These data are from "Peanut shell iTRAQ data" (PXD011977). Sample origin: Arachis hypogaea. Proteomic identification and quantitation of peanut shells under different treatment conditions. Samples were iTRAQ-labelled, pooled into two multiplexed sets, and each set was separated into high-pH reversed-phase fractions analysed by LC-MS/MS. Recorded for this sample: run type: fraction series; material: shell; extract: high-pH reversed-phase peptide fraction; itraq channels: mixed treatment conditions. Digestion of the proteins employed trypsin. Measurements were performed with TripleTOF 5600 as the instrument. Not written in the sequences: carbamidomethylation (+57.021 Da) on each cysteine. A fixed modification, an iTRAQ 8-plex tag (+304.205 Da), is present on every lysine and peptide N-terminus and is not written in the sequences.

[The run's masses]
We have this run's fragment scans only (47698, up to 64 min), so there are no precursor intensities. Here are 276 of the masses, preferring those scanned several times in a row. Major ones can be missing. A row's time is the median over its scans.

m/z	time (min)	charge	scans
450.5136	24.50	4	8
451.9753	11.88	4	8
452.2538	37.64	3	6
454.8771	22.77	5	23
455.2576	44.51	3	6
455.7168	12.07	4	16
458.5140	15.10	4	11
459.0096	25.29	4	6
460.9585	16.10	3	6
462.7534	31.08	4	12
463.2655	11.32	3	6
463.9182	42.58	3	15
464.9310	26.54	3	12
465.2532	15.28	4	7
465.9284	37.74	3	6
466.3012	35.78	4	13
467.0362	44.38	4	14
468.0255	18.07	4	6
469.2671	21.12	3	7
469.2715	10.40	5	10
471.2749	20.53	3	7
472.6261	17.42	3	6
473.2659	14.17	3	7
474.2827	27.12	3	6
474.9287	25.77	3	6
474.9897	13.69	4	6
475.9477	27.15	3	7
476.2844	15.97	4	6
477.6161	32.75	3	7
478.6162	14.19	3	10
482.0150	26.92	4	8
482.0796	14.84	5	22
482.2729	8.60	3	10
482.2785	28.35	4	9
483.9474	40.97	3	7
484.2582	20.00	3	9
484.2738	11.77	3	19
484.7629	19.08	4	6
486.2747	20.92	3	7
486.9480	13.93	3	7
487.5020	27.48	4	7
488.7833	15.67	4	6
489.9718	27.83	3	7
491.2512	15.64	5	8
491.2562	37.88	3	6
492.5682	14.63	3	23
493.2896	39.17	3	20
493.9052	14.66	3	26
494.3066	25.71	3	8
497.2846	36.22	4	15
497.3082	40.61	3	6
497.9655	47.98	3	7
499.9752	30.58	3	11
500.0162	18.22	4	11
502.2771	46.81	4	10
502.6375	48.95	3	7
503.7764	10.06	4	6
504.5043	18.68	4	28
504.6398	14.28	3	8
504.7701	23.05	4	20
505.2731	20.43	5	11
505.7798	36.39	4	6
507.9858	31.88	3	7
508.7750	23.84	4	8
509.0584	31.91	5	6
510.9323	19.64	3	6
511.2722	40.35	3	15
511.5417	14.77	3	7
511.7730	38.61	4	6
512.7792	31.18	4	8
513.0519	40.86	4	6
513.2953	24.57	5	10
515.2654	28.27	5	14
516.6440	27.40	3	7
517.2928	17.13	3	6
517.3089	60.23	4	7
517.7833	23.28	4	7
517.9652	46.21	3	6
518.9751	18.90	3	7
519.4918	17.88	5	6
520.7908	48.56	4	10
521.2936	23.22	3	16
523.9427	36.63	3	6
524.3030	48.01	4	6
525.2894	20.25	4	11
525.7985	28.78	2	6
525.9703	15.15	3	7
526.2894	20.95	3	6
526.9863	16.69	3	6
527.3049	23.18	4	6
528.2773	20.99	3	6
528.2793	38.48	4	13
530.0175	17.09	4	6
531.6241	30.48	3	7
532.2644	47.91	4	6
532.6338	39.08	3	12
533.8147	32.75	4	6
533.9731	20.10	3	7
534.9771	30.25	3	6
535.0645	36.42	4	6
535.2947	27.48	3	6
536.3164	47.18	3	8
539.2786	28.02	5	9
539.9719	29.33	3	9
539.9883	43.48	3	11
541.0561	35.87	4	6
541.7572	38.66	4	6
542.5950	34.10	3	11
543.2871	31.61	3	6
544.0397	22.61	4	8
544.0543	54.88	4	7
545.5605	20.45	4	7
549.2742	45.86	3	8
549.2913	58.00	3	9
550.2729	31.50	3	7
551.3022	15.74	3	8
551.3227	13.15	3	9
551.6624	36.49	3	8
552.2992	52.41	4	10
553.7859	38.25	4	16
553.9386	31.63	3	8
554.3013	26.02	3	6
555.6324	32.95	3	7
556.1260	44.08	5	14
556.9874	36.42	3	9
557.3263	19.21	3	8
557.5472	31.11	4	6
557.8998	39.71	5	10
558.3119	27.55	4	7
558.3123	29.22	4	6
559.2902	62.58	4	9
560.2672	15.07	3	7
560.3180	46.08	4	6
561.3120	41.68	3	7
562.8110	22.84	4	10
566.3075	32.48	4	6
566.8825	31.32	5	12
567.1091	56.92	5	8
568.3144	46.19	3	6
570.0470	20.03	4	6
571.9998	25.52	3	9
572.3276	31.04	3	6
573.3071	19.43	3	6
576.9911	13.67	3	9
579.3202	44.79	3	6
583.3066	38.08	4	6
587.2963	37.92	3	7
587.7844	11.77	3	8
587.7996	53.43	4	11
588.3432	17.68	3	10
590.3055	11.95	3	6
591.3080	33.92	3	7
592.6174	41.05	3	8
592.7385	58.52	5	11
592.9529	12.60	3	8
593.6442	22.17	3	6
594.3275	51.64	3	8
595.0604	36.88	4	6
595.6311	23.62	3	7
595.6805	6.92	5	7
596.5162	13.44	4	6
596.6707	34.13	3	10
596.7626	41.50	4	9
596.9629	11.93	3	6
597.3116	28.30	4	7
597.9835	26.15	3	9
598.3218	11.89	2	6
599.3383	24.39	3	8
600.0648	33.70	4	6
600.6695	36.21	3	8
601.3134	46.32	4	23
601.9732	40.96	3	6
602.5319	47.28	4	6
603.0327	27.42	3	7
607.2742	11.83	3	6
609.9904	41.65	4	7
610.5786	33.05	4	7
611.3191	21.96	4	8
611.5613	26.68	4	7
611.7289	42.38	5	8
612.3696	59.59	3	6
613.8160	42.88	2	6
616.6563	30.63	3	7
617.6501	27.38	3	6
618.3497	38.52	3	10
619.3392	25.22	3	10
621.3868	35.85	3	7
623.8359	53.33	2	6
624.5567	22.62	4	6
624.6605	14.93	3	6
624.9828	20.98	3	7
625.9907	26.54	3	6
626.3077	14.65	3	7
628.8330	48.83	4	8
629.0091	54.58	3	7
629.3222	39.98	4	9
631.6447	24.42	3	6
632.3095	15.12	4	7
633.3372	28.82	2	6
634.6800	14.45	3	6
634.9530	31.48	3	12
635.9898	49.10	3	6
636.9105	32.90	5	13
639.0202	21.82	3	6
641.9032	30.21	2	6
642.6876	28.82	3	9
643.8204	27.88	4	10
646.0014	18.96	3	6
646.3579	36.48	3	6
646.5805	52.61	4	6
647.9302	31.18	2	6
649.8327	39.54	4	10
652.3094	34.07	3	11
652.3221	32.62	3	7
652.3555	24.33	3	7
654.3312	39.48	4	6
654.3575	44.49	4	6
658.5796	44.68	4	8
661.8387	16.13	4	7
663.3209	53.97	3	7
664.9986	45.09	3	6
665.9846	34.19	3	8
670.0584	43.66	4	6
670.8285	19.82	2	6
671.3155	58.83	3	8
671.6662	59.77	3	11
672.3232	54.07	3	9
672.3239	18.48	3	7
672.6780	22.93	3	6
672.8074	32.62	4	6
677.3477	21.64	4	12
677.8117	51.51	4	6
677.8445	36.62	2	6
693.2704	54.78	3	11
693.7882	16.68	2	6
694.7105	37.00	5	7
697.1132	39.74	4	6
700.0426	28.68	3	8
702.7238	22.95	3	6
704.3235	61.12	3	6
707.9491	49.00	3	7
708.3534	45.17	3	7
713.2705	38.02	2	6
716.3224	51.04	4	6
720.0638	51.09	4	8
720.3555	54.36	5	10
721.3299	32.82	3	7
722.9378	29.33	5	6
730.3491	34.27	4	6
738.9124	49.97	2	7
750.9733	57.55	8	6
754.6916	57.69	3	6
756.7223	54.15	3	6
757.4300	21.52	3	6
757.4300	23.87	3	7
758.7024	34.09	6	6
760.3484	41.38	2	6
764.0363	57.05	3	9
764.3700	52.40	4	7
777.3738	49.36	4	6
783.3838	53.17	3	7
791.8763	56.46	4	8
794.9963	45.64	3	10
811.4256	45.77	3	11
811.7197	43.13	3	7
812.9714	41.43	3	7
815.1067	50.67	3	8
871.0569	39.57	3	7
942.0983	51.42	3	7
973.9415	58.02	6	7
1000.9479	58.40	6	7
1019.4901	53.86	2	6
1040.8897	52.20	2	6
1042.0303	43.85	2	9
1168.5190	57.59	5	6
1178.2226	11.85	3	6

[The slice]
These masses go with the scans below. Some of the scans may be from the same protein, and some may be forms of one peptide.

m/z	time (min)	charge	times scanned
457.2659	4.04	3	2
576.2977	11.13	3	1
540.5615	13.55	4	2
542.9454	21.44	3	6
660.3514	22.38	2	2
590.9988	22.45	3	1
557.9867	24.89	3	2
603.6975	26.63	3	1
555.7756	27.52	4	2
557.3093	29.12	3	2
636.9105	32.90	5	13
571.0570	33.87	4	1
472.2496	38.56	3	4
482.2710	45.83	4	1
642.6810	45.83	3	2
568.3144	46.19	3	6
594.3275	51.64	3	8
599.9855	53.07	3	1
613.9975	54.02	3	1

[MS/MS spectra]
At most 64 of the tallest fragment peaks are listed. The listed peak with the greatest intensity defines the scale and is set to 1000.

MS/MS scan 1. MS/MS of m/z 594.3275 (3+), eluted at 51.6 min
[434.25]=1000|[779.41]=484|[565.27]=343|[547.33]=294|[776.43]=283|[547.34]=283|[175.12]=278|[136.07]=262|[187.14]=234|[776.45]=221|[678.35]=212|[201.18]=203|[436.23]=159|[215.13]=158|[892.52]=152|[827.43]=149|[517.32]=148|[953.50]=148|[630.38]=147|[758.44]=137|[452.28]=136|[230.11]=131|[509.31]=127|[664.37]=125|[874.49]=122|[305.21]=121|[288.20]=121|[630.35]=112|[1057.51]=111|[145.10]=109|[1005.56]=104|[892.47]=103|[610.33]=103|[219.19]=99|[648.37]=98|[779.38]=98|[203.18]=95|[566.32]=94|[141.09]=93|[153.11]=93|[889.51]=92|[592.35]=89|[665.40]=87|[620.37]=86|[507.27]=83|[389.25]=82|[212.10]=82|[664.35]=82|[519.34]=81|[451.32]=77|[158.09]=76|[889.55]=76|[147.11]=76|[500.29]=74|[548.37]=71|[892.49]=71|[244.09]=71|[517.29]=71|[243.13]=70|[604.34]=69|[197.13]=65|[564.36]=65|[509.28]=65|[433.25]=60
Possible sequences:
- EITQLLTLENFR (prob. 99%)
Fragment ions:
158.09  y1-NH3
175.12  y1
187.14  int. IT-CO
212.10  int. TQ-H2O
215.13  int. IT
230.11  int. TQ
243.13  int. LE
244.09  int. EN
305.21  cleaved tag
434.25  b1
436.23  y3
519.34  a2
547.34  b2
565.27  y4
620.37  a3
630.38  b3-H2O
648.37  b3
665.40  y11-H2O 2+
678.35  y5
758.44  b4-H2O
776.45  b4
779.41  y6
874.49  y7-H2O
889.55  b5
892.49  y7
1005.56  y8

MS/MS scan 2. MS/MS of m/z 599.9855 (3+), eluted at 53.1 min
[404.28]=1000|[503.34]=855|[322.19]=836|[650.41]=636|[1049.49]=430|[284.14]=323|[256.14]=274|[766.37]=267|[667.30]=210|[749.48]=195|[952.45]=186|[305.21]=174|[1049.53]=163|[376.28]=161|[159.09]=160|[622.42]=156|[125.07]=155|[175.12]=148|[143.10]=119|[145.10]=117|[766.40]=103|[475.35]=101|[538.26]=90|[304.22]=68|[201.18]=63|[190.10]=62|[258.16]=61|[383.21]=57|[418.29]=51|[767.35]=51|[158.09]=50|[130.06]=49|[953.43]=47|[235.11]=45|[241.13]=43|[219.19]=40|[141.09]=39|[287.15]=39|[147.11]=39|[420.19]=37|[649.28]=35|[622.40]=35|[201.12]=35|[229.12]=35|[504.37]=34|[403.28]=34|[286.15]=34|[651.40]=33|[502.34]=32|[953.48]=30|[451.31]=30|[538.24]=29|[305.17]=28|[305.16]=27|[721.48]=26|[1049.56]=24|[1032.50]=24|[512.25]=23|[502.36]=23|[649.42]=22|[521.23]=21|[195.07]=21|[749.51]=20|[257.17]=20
Possible sequences:
- VVFVPWVETDFR (prob. 99%)
Fragment ions:
158.09  y1-NH3
159.09  imm W
175.12  y1
201.12  int. VE-CO
229.12  int. VE
256.14  int. PW-CO
258.16  int. WV-CO
284.14  int. PW
286.15  int. WV
305.16  y2-NH3
305.21  cleaved tag
322.19  y2
376.28  a1
383.21  int. VPW
404.28  b1
420.19  y3-NH3
475.35  a2
503.34  b2
512.25  int. PWVE
521.23  y4-NH3
538.26  y4
622.42  a3
650.41  b3
667.30  y5
721.48  a4
749.48  b4
766.37  y6
952.45  y7
1049.49  y8

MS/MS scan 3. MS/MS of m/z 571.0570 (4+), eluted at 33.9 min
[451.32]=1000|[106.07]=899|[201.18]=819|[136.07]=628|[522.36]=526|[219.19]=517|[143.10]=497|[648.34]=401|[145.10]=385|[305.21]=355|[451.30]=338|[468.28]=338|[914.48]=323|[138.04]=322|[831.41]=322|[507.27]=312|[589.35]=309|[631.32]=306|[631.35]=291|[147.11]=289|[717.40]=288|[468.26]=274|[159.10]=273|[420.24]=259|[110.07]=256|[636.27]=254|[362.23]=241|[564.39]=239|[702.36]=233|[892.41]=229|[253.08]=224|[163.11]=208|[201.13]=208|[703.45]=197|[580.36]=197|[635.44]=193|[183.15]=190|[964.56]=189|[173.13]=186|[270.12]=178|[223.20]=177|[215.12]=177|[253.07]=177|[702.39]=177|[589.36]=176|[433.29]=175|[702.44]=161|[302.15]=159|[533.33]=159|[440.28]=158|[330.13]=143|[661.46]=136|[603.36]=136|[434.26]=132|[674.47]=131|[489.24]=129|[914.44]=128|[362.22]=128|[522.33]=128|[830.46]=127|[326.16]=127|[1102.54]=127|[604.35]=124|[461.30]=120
Possible sequences:
- YYAETVSSLNDVLAK (prob. 99%)
Fragment ions:
136.07  imm Y
305.21  cleaved tag
440.28  a1
451.32  y1
468.28  b1
522.36  y2
603.36  a2
631.35  b2
635.44  y3
702.36  b3
717.40  y11-NH3 2+
831.41  b4
914.44  b5-H2O

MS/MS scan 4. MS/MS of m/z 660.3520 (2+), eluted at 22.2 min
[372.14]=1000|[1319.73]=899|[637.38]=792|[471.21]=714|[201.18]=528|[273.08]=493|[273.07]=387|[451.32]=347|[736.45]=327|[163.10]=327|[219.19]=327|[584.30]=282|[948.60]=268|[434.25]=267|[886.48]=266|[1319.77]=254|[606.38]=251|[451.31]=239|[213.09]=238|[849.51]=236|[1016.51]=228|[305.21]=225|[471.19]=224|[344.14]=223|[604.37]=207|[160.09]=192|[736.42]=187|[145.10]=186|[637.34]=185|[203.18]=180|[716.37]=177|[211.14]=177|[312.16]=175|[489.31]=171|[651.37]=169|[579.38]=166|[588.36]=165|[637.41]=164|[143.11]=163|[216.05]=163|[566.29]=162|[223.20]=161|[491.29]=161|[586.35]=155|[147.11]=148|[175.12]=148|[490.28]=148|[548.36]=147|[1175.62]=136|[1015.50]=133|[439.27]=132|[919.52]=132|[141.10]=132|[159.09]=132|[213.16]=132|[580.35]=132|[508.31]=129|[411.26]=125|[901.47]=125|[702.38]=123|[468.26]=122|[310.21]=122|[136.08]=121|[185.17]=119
Possible sequences:
- EGIPEALMR (prob. 90%)
Fragment ions:
175.12  y1
305.21  cleaved tag
434.25  b1
490.28  y4
491.29  b2
586.35  b3-H2O
604.37  b3
651.37  precursor-H2O 2+
716.37  y6
886.48  y8
901.47  b6
1319.73  precursor

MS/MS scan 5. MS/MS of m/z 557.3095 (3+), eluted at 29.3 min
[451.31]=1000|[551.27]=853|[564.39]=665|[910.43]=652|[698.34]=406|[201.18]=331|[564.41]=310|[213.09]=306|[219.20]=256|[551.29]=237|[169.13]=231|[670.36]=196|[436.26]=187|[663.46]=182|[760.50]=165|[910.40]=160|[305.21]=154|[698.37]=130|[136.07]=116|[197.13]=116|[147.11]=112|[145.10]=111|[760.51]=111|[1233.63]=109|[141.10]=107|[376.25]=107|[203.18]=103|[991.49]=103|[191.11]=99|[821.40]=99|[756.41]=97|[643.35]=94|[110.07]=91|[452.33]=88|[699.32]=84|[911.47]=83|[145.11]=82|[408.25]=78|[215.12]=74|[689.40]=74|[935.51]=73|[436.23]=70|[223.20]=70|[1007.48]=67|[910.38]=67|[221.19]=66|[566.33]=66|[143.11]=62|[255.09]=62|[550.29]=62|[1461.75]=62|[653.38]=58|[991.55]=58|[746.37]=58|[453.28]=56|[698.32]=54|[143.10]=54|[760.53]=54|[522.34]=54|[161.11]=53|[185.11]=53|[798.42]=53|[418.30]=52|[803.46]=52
Possible sequences:
- MDFPDPVIK (prob. 99%)
Fragment ions:
305.21  cleaved tag
408.25  a1
436.26  b1
451.31  y1
551.27  b2
564.41  y2
663.46  y3
670.36  a3
698.34  b3
760.53  y4
910.43  b5
1007.48  b6
Apparently also in the isolation window: YTHDLGLELDLSDK (4+), giving y3 653.38, b4 821.40, b8 1233.63, b10 1461.75

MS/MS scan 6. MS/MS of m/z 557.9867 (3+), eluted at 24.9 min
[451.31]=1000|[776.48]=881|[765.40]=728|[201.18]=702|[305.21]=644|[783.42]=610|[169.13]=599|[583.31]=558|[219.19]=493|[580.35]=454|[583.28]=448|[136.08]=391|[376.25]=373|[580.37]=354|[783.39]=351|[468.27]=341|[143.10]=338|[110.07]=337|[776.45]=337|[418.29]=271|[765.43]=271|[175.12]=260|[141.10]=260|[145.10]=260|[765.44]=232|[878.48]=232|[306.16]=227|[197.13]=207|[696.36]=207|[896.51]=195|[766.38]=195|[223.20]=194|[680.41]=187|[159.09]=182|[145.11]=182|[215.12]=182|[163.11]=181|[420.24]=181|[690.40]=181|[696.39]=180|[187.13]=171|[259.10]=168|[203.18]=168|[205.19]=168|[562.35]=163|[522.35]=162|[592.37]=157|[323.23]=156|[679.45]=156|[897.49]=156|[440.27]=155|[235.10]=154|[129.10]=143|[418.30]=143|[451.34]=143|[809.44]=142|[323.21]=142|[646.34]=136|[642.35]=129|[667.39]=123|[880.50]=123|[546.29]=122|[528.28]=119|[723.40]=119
Possible sequences:
- YDLSIPVEK (prob. 99%)
Fragment ions:
136.08  imm Y
305.21  cleaved tag
440.27  a1
451.31  y1
468.27  b1
562.35  y2-H2O
580.37  y2
583.31  b2
679.45  y3
696.39  b3
765.40  b4-H2O
776.48  y4
783.42  b4
878.48  b5-H2O
896.51  b5

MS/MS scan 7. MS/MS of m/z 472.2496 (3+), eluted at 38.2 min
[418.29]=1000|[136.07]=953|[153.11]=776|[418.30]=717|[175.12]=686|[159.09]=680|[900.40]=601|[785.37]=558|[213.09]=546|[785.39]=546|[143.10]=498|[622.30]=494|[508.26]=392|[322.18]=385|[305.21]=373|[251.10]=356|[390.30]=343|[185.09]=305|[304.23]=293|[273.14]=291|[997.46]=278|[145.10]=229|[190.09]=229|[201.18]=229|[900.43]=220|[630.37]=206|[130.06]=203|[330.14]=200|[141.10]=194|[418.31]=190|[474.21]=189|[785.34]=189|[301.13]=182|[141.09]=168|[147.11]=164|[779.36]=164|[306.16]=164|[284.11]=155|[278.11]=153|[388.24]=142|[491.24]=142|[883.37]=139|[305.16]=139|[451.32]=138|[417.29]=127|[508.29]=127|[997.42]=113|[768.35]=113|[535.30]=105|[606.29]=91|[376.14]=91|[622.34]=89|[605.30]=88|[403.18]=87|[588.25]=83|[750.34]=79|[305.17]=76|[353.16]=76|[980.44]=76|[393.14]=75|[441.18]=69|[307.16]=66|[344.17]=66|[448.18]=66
Possible sequences:
- LPDYNWFR (prob. 99%)
Fragment ions:
136.07  imm Y
159.09  imm W
175.12  y1
185.09  int. PD-CO
213.09  int. PD
273.14  int. NW-CO
278.11  int. YN
301.13  int. NW
305.17  y2-NH3
305.21  cleaved tag
322.18  y2
376.14  int. PDY
390.30  a1
393.14  int. DYN
418.30  b1
491.24  y3-NH3
508.26  y3
622.30  y4
630.37  b3
768.35  y5-NH3
785.37  y5
883.37  y6-NH3
900.40  y6
980.44  y7-NH3
997.46  y7

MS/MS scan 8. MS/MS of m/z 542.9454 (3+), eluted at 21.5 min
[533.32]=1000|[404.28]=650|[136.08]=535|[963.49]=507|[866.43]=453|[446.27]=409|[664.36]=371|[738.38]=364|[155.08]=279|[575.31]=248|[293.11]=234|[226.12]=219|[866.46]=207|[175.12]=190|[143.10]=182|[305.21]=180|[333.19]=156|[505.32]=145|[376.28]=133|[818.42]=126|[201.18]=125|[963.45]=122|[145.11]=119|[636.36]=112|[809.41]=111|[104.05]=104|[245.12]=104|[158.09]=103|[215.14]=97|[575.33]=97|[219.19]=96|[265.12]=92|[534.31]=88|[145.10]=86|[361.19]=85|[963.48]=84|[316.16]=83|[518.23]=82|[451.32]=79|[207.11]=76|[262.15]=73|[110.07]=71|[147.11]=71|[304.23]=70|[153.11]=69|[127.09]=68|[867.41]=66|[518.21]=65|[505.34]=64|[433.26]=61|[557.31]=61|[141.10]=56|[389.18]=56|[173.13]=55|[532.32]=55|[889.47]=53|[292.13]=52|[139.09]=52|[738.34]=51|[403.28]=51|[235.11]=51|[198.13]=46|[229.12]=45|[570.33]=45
Possible sequences:
- VEMPGAYEIASR (prob. 99%)
Fragment ions:
104.05  imm M
127.09  int. PG-CO
136.08  imm Y
155.08  int. PG
158.09  y1-NH3
175.12  y1
207.11  int. AY-CO
226.12  int. PGA
235.11  int. AY
245.12  y2-NH3
262.15  y2
265.12  int. YE-CO
292.13  int. GAY
293.11  int. YE
305.21  cleaved tag
316.16  y3-NH3
333.19  y3
376.28  a1
389.18  int. PGAY
404.28  b1
446.27  y4
505.32  a2
518.23  int. PGAYE
533.32  b2
557.31  y5-H2O
575.31  y5
636.36  a3
664.36  b3
738.38  y6
809.41  y7
818.42  b5
866.43  y8
889.47  b6
963.49  y9

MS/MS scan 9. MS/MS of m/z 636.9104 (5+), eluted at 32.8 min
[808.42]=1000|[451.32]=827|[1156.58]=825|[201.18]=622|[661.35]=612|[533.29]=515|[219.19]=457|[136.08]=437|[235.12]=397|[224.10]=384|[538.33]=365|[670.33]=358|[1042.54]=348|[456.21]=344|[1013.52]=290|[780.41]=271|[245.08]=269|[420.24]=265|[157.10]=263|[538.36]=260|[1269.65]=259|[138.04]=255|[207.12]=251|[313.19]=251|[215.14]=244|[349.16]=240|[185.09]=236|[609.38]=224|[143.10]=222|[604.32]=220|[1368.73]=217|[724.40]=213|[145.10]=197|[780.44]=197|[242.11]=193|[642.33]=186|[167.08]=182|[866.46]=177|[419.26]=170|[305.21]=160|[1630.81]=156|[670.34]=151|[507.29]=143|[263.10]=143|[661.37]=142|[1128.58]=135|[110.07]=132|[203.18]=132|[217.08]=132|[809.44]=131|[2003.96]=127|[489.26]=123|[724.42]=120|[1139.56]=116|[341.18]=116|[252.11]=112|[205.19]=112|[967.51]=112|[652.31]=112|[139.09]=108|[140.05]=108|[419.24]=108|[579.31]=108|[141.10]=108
Possible sequences:
- NNAGFPHNIVFDEDEIPSGVDASK (prob. 99%)
Fragment ions:
110.07  imm H
224.10  int. PSG-H2O
242.11  int. PSG
305.21  y3 2+
341.18  int. PSGV
349.16  int. PHN
419.26  b1
451.32  y1
456.21  int. PSGVD
533.29  b2
538.36  y2
604.32  b3
609.38  y3
661.35  b4
724.42  y4
808.42  b5
967.51  y7
1042.54  b7
1128.58  a8
1139.56  b8-NH3
1156.58  b8
1269.65  b9
1368.73  b10
1630.81  b12
2003.96  b15

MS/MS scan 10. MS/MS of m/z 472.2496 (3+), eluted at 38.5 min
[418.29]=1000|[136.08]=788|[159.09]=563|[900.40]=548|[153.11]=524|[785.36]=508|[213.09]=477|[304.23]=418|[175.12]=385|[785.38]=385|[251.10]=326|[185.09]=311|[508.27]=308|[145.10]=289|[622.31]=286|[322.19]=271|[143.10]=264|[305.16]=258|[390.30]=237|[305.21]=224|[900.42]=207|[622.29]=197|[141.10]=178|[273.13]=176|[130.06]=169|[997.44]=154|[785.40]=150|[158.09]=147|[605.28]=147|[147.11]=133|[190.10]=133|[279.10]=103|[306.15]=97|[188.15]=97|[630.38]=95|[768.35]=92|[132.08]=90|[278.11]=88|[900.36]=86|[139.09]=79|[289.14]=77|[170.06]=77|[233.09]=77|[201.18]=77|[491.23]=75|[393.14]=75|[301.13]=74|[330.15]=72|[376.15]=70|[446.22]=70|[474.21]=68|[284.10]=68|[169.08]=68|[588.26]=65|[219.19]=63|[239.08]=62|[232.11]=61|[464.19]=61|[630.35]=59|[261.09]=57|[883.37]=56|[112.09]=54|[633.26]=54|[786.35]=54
The same precursor as scan 7 and at about the same time. Shared peaks include scan 7's b3, y1, y2, y3, y4, y5, y6 and y7.
Possible sequences:
- LPDYNWFR (prob. 99%)
Fragment ions:
112.09  imm R-NH3
136.08  imm Y
158.09  y1-NH3
159.09  imm W
175.12  y1
185.09  int. PD-CO
213.09  int. PD
251.10  int. DY-CO
273.13  int. NW-CO
278.11  int. YN
279.10  int. DY
301.13  int. NW
305.16  y2-NH3
305.21  cleaved tag
322.19  y2
376.15  int. PDY
390.30  a1
393.14  int. DYN
418.29  b1
464.19  int. YNW
491.23  y3-NH3
508.27  y3
605.28  y4-NH3
622.31  y4
630.38  b3
768.35  y5-NH3
785.38  y5
883.37  y6-NH3
900.40  y6
997.44  y7

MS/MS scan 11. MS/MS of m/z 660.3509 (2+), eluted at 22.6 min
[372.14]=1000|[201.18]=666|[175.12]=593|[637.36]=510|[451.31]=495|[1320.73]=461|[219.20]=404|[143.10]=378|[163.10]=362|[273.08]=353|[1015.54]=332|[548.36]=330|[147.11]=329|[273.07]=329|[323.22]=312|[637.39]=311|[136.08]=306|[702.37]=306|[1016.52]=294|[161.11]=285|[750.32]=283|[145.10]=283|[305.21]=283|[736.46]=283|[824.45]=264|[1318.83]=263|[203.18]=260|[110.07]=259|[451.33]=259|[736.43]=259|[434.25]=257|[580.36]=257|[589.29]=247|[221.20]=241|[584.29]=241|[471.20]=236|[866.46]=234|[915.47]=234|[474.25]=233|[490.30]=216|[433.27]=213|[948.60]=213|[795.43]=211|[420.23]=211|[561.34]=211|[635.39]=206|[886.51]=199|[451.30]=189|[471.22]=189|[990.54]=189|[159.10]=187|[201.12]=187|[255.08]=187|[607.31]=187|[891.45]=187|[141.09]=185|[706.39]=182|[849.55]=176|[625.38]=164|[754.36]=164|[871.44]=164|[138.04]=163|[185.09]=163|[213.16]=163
Possible sequences:
- EGIPEALMR (prob. 90%)
Fragment ions:
175.12  y1
305.21  cleaved tag
434.25  b1
490.30  y4
886.51  y8

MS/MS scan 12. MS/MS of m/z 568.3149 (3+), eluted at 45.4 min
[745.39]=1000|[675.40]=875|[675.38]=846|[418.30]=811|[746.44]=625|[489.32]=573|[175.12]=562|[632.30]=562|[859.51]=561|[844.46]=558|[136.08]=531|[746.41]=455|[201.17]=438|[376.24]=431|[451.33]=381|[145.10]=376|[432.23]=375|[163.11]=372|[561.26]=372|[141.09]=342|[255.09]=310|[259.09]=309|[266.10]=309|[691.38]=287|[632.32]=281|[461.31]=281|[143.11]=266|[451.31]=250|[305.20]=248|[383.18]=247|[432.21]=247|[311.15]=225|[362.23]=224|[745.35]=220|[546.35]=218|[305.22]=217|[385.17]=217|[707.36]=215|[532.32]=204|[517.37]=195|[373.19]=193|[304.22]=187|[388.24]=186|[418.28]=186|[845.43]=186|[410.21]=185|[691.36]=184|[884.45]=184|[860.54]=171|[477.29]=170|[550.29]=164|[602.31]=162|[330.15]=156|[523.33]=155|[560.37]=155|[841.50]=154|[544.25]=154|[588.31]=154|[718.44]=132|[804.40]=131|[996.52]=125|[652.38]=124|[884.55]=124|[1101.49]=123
Possible sequences:
- LAADAIVLAEGAER (prob. 99%)
Fragment ions:
175.12  y1
305.22  cleaved tag
373.19  y7 2+
418.30  b1
432.23  y4
489.32  b2
544.25  y5-NH3
560.37  b3
561.26  y5
632.30  y6
675.40  b4
718.44  a5
745.39  y7
746.44  b5
841.50  b6-H2O
844.46  y8
859.51  b6

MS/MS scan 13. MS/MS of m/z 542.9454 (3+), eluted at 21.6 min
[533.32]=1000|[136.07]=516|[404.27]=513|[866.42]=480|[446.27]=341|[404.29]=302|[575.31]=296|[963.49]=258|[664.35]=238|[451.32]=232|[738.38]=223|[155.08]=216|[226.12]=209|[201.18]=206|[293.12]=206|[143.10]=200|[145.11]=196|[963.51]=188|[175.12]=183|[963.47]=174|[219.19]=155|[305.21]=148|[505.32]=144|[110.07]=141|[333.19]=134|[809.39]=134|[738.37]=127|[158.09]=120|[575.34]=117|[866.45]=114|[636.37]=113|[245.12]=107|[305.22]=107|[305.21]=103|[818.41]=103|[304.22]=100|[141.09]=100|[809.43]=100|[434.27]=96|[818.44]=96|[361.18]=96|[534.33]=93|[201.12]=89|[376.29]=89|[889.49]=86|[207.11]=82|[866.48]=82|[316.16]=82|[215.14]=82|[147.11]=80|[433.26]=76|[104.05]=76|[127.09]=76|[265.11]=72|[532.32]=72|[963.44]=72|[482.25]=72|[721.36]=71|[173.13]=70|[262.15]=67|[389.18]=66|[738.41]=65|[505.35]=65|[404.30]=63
The same precursor as scan 8 and at about the same time. The peaks in common include scan 8's y2, y3, y4, y5, y6, y7, y8 and y9.
Possible sequences:
- VEMPGAYEIASR (prob. 99%)
Fragment ions:
104.05  imm M
127.09  int. PG-CO
136.07  imm Y
155.08  int. PG
158.09  y1-NH3
175.12  y1
226.12  int. PGA
245.12  y2-NH3
262.15  y2
265.11  int. YE-CO
293.12  int. YE
305.21  cleaved tag
316.16  y3-NH3
333.19  y3
361.18  y6-NH3 2+
376.29  a1
389.18  int. PGAY
404.29  b1
446.27  y4
482.25  y9 2+
505.32  a2
533.32  b2
534.33  b2 isotope
575.31  y5
636.37  a3
664.35  b3
721.36  y6-NH3
738.38  y6
809.43  y7
818.44  b5
866.42  y8
889.49  b6
963.49  y9

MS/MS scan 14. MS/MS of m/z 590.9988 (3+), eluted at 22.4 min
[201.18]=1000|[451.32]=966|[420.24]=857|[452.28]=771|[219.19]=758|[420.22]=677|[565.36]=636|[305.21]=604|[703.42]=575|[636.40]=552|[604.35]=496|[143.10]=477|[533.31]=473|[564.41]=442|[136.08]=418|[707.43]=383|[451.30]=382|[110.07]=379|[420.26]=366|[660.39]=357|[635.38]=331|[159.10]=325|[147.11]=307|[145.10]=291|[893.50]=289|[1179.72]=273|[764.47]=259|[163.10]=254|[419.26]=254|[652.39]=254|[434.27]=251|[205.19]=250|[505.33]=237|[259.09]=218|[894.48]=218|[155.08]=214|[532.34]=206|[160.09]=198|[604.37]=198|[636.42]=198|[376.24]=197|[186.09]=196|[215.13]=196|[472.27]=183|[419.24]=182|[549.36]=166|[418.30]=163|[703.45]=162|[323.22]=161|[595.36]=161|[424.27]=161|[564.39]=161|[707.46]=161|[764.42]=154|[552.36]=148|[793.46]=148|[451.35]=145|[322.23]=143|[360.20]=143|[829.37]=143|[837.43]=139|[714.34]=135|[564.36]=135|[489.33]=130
Possible sequences:
- FLAAGEEGQIK (prob. 99%)
Fragment ions:
305.21  cleaved tag
424.27  a1
451.32  y1
452.28  b1
564.41  y2
565.36  b2
636.40  b3
660.39  y10 2+
707.43  b4
764.47  b5
893.50  b6

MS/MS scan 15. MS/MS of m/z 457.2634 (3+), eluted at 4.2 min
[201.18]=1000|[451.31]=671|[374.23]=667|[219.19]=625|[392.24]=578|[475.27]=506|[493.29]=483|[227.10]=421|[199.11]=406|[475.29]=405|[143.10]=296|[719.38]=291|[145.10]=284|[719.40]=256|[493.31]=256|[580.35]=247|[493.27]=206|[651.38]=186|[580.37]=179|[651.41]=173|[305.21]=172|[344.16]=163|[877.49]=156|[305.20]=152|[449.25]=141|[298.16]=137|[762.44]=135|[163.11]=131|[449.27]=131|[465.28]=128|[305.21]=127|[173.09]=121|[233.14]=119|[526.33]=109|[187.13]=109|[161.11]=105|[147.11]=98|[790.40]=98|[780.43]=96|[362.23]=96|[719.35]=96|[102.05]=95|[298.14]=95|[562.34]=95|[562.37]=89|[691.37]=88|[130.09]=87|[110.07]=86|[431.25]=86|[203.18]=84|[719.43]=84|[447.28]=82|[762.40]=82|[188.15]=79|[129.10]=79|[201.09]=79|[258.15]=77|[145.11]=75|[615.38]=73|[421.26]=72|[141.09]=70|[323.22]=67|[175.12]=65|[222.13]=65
Possible sequences:
- STPEAEK (prob. 99%)
Fragment ions:
102.05  imm E
298.14  int. PEA
305.21  cleaved tag
392.24  b1
451.31  y1
465.28  a2
475.27  b2-H2O
493.29  b2
562.34  a3
580.35  y2
651.38  y3
719.38  b4
762.44  y4-H2O
780.43  y4
790.40  b5
877.49  y5

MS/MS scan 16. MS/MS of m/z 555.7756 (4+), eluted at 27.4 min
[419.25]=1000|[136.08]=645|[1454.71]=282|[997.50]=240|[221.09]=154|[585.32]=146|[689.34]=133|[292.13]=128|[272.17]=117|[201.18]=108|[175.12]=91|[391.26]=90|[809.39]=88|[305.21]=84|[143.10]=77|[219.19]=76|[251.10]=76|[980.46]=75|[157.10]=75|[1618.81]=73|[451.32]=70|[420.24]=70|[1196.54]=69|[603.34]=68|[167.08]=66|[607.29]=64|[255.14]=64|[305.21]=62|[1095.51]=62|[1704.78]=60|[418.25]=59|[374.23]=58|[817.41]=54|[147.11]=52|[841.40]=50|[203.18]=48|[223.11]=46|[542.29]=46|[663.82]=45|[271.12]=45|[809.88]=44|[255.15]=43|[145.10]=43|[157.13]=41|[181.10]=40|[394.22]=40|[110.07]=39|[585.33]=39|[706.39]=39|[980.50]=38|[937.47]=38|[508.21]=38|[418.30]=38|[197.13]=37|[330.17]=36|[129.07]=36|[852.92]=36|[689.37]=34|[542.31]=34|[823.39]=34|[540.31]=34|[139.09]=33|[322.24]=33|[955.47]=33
Possible sequences:
- NPSYGALTDYQFMRPR (prob. 99%)
Fragment ions:
129.07  int. GA
136.08  imm Y
175.12  y1
221.09  int. YG
223.11  int. SY-CO
251.10  int. SY
255.14  y2-NH3
272.17  y2
292.13  int. YQ
305.21  cleaved tag
391.26  a1
419.25  b1
508.21  int. TDYQ
542.29  y4-NH3
585.33  b3-H2O
603.34  b3
607.29  y9 2+
663.82  y10 2+
689.34  y5-NH3
706.39  y5
809.39  y13 2+
809.88  y13 2+ isotope
817.41  y6-NH3
823.39  b5
852.92  y14 2+
980.46  y7-NH3
997.50  y7
1095.51  y8-NH3
1196.54  y9-NH3
1454.71  y12
1704.78  y14

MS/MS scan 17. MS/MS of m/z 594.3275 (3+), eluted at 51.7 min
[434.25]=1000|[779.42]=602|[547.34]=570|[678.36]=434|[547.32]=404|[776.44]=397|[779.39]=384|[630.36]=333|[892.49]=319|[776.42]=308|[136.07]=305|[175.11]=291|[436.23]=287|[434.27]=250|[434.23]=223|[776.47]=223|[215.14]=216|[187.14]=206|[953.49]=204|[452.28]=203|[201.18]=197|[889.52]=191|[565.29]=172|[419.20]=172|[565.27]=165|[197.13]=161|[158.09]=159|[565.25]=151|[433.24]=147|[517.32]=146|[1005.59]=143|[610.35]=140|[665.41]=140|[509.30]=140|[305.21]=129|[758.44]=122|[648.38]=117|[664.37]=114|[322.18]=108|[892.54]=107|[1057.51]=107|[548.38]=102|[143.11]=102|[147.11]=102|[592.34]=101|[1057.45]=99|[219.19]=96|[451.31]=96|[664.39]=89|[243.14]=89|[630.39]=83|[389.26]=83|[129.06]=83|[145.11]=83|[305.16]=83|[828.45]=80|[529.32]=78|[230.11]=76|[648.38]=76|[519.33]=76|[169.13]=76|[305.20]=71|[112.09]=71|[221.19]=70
Same precursor as scan 1 and at about the same time. Shared peaks include scan 1's b3, b4, y1, y3, y4, y5, y6 and y7.
Possible sequences:
- EITQLLTLENFR (prob. 99%)
Fragment ions:
112.09  imm R-NH3
158.09  y1-NH3
175.11  y1
187.14  int. IT-CO
197.13  int. IT-H2O
215.14  int. IT
230.11  int. TQ
243.14  int. LE
305.16  y2-NH3
305.21  cleaved tag
322.18  y2
419.20  y3-NH3
434.25  b1
436.23  y3
519.33  a2
529.32  b2-H2O
547.34  b2
565.27  y4
630.36  b3-H2O
648.38  b3
678.36  y5
758.44  b4-H2O
776.44  b4
779.42  y6
889.52  b5
892.49  y7
1005.59  y8

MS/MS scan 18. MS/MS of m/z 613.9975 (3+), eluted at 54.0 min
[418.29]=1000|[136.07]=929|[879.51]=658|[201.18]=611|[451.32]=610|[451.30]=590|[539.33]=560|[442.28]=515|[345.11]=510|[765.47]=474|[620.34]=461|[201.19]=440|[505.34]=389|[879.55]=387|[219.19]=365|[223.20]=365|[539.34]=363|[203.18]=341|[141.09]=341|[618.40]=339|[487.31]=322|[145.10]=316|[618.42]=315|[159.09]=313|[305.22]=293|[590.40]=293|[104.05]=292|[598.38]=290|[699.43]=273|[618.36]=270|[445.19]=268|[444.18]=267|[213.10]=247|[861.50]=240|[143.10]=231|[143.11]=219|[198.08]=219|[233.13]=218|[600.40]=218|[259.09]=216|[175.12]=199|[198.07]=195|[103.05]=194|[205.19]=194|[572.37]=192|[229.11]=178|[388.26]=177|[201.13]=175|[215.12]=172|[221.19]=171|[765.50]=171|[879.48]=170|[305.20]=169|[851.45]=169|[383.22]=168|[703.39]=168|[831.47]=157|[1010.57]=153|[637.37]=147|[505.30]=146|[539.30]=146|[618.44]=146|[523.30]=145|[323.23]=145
Possible sequences:
- ISLFNMMTFK (prob. 99%)
Fragment ions:
104.05  imm M
305.22  cleaved tag
418.29  b1
451.32  y1
487.31  b2-H2O
505.34  b2
590.40  a3
598.38  y2
600.40  b3-H2O
618.42  b3
699.43  y3
765.47  b4
861.50  b5-H2O
879.51  b5
1010.57  b6

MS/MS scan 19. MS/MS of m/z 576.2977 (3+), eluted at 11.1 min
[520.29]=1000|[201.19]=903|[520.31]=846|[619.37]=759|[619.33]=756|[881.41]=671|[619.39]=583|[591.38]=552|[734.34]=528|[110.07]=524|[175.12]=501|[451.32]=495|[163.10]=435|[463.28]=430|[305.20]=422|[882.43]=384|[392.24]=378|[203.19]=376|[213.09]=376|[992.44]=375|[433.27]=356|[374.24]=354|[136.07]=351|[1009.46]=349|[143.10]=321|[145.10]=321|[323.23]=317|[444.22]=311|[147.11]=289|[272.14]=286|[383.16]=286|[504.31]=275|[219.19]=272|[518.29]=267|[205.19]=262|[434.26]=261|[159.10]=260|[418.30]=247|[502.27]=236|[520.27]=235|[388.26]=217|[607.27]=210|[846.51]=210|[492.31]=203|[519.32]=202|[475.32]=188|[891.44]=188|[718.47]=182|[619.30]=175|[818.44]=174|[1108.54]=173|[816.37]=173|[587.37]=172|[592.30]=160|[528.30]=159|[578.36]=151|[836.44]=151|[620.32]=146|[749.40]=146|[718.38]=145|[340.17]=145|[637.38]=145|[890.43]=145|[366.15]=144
Possible sequences:
- SAGVVQFDTTQNR (prob. 99%)
Fragment ions:
175.12  y1
272.14  y2-NH3
392.24  b1
463.28  b2
492.31  a3
518.29  y4
520.31  b3
591.38  a4
619.33  y5
619.37  b4
734.34  y6
846.51  b6
881.41  y7
992.44  y8-NH3
1009.46  y8
1108.54  y9

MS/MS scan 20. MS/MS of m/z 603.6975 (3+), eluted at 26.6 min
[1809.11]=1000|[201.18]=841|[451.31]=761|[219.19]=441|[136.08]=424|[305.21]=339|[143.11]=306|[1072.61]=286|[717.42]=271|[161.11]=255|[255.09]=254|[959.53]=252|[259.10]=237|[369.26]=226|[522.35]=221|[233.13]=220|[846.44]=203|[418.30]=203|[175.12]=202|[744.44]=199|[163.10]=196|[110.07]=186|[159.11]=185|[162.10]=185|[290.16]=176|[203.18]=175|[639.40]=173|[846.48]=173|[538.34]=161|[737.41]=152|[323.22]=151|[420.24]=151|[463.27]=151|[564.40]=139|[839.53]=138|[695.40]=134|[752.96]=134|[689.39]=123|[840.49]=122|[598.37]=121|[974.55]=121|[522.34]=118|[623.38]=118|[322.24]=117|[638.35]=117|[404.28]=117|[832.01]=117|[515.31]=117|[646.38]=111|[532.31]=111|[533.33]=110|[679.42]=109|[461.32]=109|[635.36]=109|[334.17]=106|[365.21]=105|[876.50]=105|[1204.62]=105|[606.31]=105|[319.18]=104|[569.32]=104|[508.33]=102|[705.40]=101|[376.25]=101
Possible sequences:
- KLIEANPLFR (prob. 99%)
Fragment ions:
175.12  y1
305.21  cleaved tag
369.26  b1 2+
515.31  y4-NH3
532.31  y4
538.34  b4-NH3 2+
639.40  b6 2+
646.38  y5
679.42  b7-NH3 2+
717.42  y6
744.44  b8 2+
846.44  y7
959.53  y8
1072.61  y9
1809.11  precursor

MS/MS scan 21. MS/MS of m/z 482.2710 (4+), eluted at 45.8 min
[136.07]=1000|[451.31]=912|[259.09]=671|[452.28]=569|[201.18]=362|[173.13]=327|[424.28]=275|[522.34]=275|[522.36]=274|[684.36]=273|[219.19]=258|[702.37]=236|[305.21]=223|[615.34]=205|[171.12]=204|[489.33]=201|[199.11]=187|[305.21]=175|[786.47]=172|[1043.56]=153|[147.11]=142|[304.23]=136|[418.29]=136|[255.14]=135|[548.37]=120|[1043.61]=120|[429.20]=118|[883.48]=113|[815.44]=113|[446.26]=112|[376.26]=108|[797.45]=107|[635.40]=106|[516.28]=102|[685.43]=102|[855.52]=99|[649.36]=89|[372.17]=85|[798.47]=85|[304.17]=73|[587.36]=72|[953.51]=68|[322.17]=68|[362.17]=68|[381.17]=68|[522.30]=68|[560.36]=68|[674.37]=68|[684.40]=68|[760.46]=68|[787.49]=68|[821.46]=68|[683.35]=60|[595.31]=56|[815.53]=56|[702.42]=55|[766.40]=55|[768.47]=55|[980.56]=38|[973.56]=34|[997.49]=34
Possible sequences:
- FYSLLDPTYAK (prob. 99%)
Fragment ions:
136.07  imm Y
199.11  int. PT
305.21  cleaved tag
362.17  int. PTY
424.28  a1
451.31  y1
452.28  b1
522.36  y2
587.36  a2
615.34  b2
674.37  a3
684.36  b3-H2O
685.43  y3
702.37  b3
768.47  y4-H2O
786.47  y4
797.45  b4-H2O
815.44  b4
883.48  y5
980.56  y6-H2O
1043.56  b6

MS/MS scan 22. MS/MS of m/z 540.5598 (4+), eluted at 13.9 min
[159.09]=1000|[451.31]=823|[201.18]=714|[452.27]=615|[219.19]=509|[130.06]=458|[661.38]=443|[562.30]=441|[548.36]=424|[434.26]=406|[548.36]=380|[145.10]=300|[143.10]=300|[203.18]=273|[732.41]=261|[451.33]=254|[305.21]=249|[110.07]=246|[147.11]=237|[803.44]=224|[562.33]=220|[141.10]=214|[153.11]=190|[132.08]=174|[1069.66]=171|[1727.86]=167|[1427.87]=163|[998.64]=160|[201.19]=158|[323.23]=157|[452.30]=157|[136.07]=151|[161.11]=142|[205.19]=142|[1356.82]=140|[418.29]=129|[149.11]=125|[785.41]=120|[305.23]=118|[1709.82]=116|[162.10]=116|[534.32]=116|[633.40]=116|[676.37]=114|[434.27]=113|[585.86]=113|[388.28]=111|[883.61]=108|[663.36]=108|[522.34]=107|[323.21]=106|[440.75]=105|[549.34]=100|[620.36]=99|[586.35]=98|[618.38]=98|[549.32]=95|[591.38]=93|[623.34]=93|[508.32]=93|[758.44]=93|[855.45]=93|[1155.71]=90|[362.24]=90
Possible sequences:
- EQVAAWTADKK (prob. 99%)
Fragment ions:
159.09  imm W
305.21  cleaved tag
434.26  b1
451.31  y1
534.32  a2
562.33  b2
585.86  y5 2+
633.40  a3
661.38  b3
732.41  b4
785.41  b5-H2O
803.44  b5
883.61  y2
998.64  y3
1069.66  y4
1356.82  y6
1427.87  y7

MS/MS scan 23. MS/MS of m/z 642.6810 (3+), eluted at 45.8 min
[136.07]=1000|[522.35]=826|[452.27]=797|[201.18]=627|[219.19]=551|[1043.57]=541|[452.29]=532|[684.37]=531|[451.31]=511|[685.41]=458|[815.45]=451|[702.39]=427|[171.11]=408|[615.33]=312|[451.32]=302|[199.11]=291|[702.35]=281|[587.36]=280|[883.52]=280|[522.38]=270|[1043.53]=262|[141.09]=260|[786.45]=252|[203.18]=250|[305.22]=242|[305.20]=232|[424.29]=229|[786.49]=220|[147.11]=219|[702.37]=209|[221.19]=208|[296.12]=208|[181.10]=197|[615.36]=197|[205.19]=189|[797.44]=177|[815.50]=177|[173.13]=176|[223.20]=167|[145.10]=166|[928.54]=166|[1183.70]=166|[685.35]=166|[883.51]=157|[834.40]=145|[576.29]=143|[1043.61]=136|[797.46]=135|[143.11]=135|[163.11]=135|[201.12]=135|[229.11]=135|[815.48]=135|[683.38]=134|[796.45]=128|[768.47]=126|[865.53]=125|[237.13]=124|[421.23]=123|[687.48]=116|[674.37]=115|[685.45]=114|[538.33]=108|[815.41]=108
The same neutral mass as scan 21, in a different charge state and at about the same time. The peaks in common include that scan's b1, b3, b4 and b6.
Possible sequences:
- FYSLLDPTYAK (prob. 99%)
Fragment ions:
136.07  imm Y
424.29  a1
451.32  y1
452.29  b1
522.35  y2
587.36  a2
615.36  b2
674.37  a3
684.37  b3-H2O
685.41  y3
702.37  b3
768.47  y4-H2O
786.45  y4
797.46  b4-H2O
815.45  b4
865.53  y5-H2O
883.52  y5
928.54  b5
1043.57  b6

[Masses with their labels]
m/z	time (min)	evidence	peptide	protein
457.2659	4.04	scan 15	STPEAEK	16 kDa subunit of oxygen evolving system of photosystem II (A0A445EH87)
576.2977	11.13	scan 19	SAGVVQFDTTQNR	CTLH domain-containing protein (A0A444YJL3)
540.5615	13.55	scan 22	EQVAAWTADKK	Ubiquitin carboxyl-terminal hydrolase (A0A444Y4Z0)
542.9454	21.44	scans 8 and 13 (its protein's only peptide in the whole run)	VEMPGAYEIASR	FHA domain-containing protein (A0A444ZBC4) (rests on one peptide)
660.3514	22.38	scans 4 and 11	EGIPEALMR	D-2-hydroxyglutarate dehydrogenase (A0A444WRD4)
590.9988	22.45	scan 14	FLAAGEEGQIK	CTLH domain-containing protein (A0A444YJL3)
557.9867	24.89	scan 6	YDLSIPVEK	D-2-hydroxyglutarate dehydrogenase (A0A444WRD4)
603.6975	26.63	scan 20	KLIEANPLFR	CTLH domain-containing protein (A0A444YJL3)
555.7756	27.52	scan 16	NPSYGALTDYQFMRPR	Methylenetetrahydrofolate reductase (A0A445ETR1)
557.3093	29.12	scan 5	MDFPDPVIK	Elongation factor G, chloroplastic (A0A445ASQ8)
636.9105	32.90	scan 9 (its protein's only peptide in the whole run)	NNAGFPHNIVFDEDEIPSGVDASK	Plastocyanin (A0A445BRM4) (rests on one peptide)
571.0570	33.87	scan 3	YYAETVSSLNDVLAK	16 kDa subunit of oxygen evolving system of photosystem II (A0A445EH87)
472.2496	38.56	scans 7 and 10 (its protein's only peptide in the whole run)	LPDYNWFR	mitochondrial processing peptidase (A0A445CG04) (rests on one peptide)
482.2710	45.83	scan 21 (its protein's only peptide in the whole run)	FYSLLDPTYAK	dolichyl-diphosphooligosaccharide--protein glycotransferase (A0A444YYQ4) (rests on one peptide)
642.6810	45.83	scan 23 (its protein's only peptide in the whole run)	FYSLLDPTYAK	dolichyl-diphosphooligosaccharide--protein glycotransferase (A0A444YYQ4) (rests on one peptide)
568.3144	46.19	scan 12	LAADAIVLAEGAER	Ubiquitin carboxyl-terminal hydrolase (A0A444Y4Z0)
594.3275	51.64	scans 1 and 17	EITQLLTLENFR	a variant or close relative of CTLH domain-containing protein (A0A444YJL3)
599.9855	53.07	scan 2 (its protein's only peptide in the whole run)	VVFVPWVETDFR	plastoquinol--plastocyanin reductase (A0A445E0E4) (rests on one peptide)
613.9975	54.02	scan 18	ISLFNMMTFK	a variant or close relative of CTLH domain-containing protein (A0A444YJL3)

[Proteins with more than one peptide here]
- Scans 1, 14, 17, 18, 19 and 20: 5 peptides of CTLH domain-containing protein (Ahy_B06g080976, A0A444YJL3) or of its close relatives.
- Scans 3 and 15: 2 peptides of 16 kDa subunit of oxygen evolving system of photosystem II (Ahy_A02g009518, A0A445EH87). These scans cover residues 213-234 of its 236 residues.
- Scans 4, 6 and 11: 2 peptides of D-2-hydroxyglutarate dehydrogenase (Ahy_Scaffold1g106690, A0A444WRD4). These scans cover residues 449-457 and 464-472 of its 584 residues.
- Scans 12 and 22: 2 peptides of Ubiquitin carboxyl-terminal hydrolase (Ahy_B08g092859, A0A444Y4Z0). These scans cover residues 136-149 and 151-161 of its 810 residues.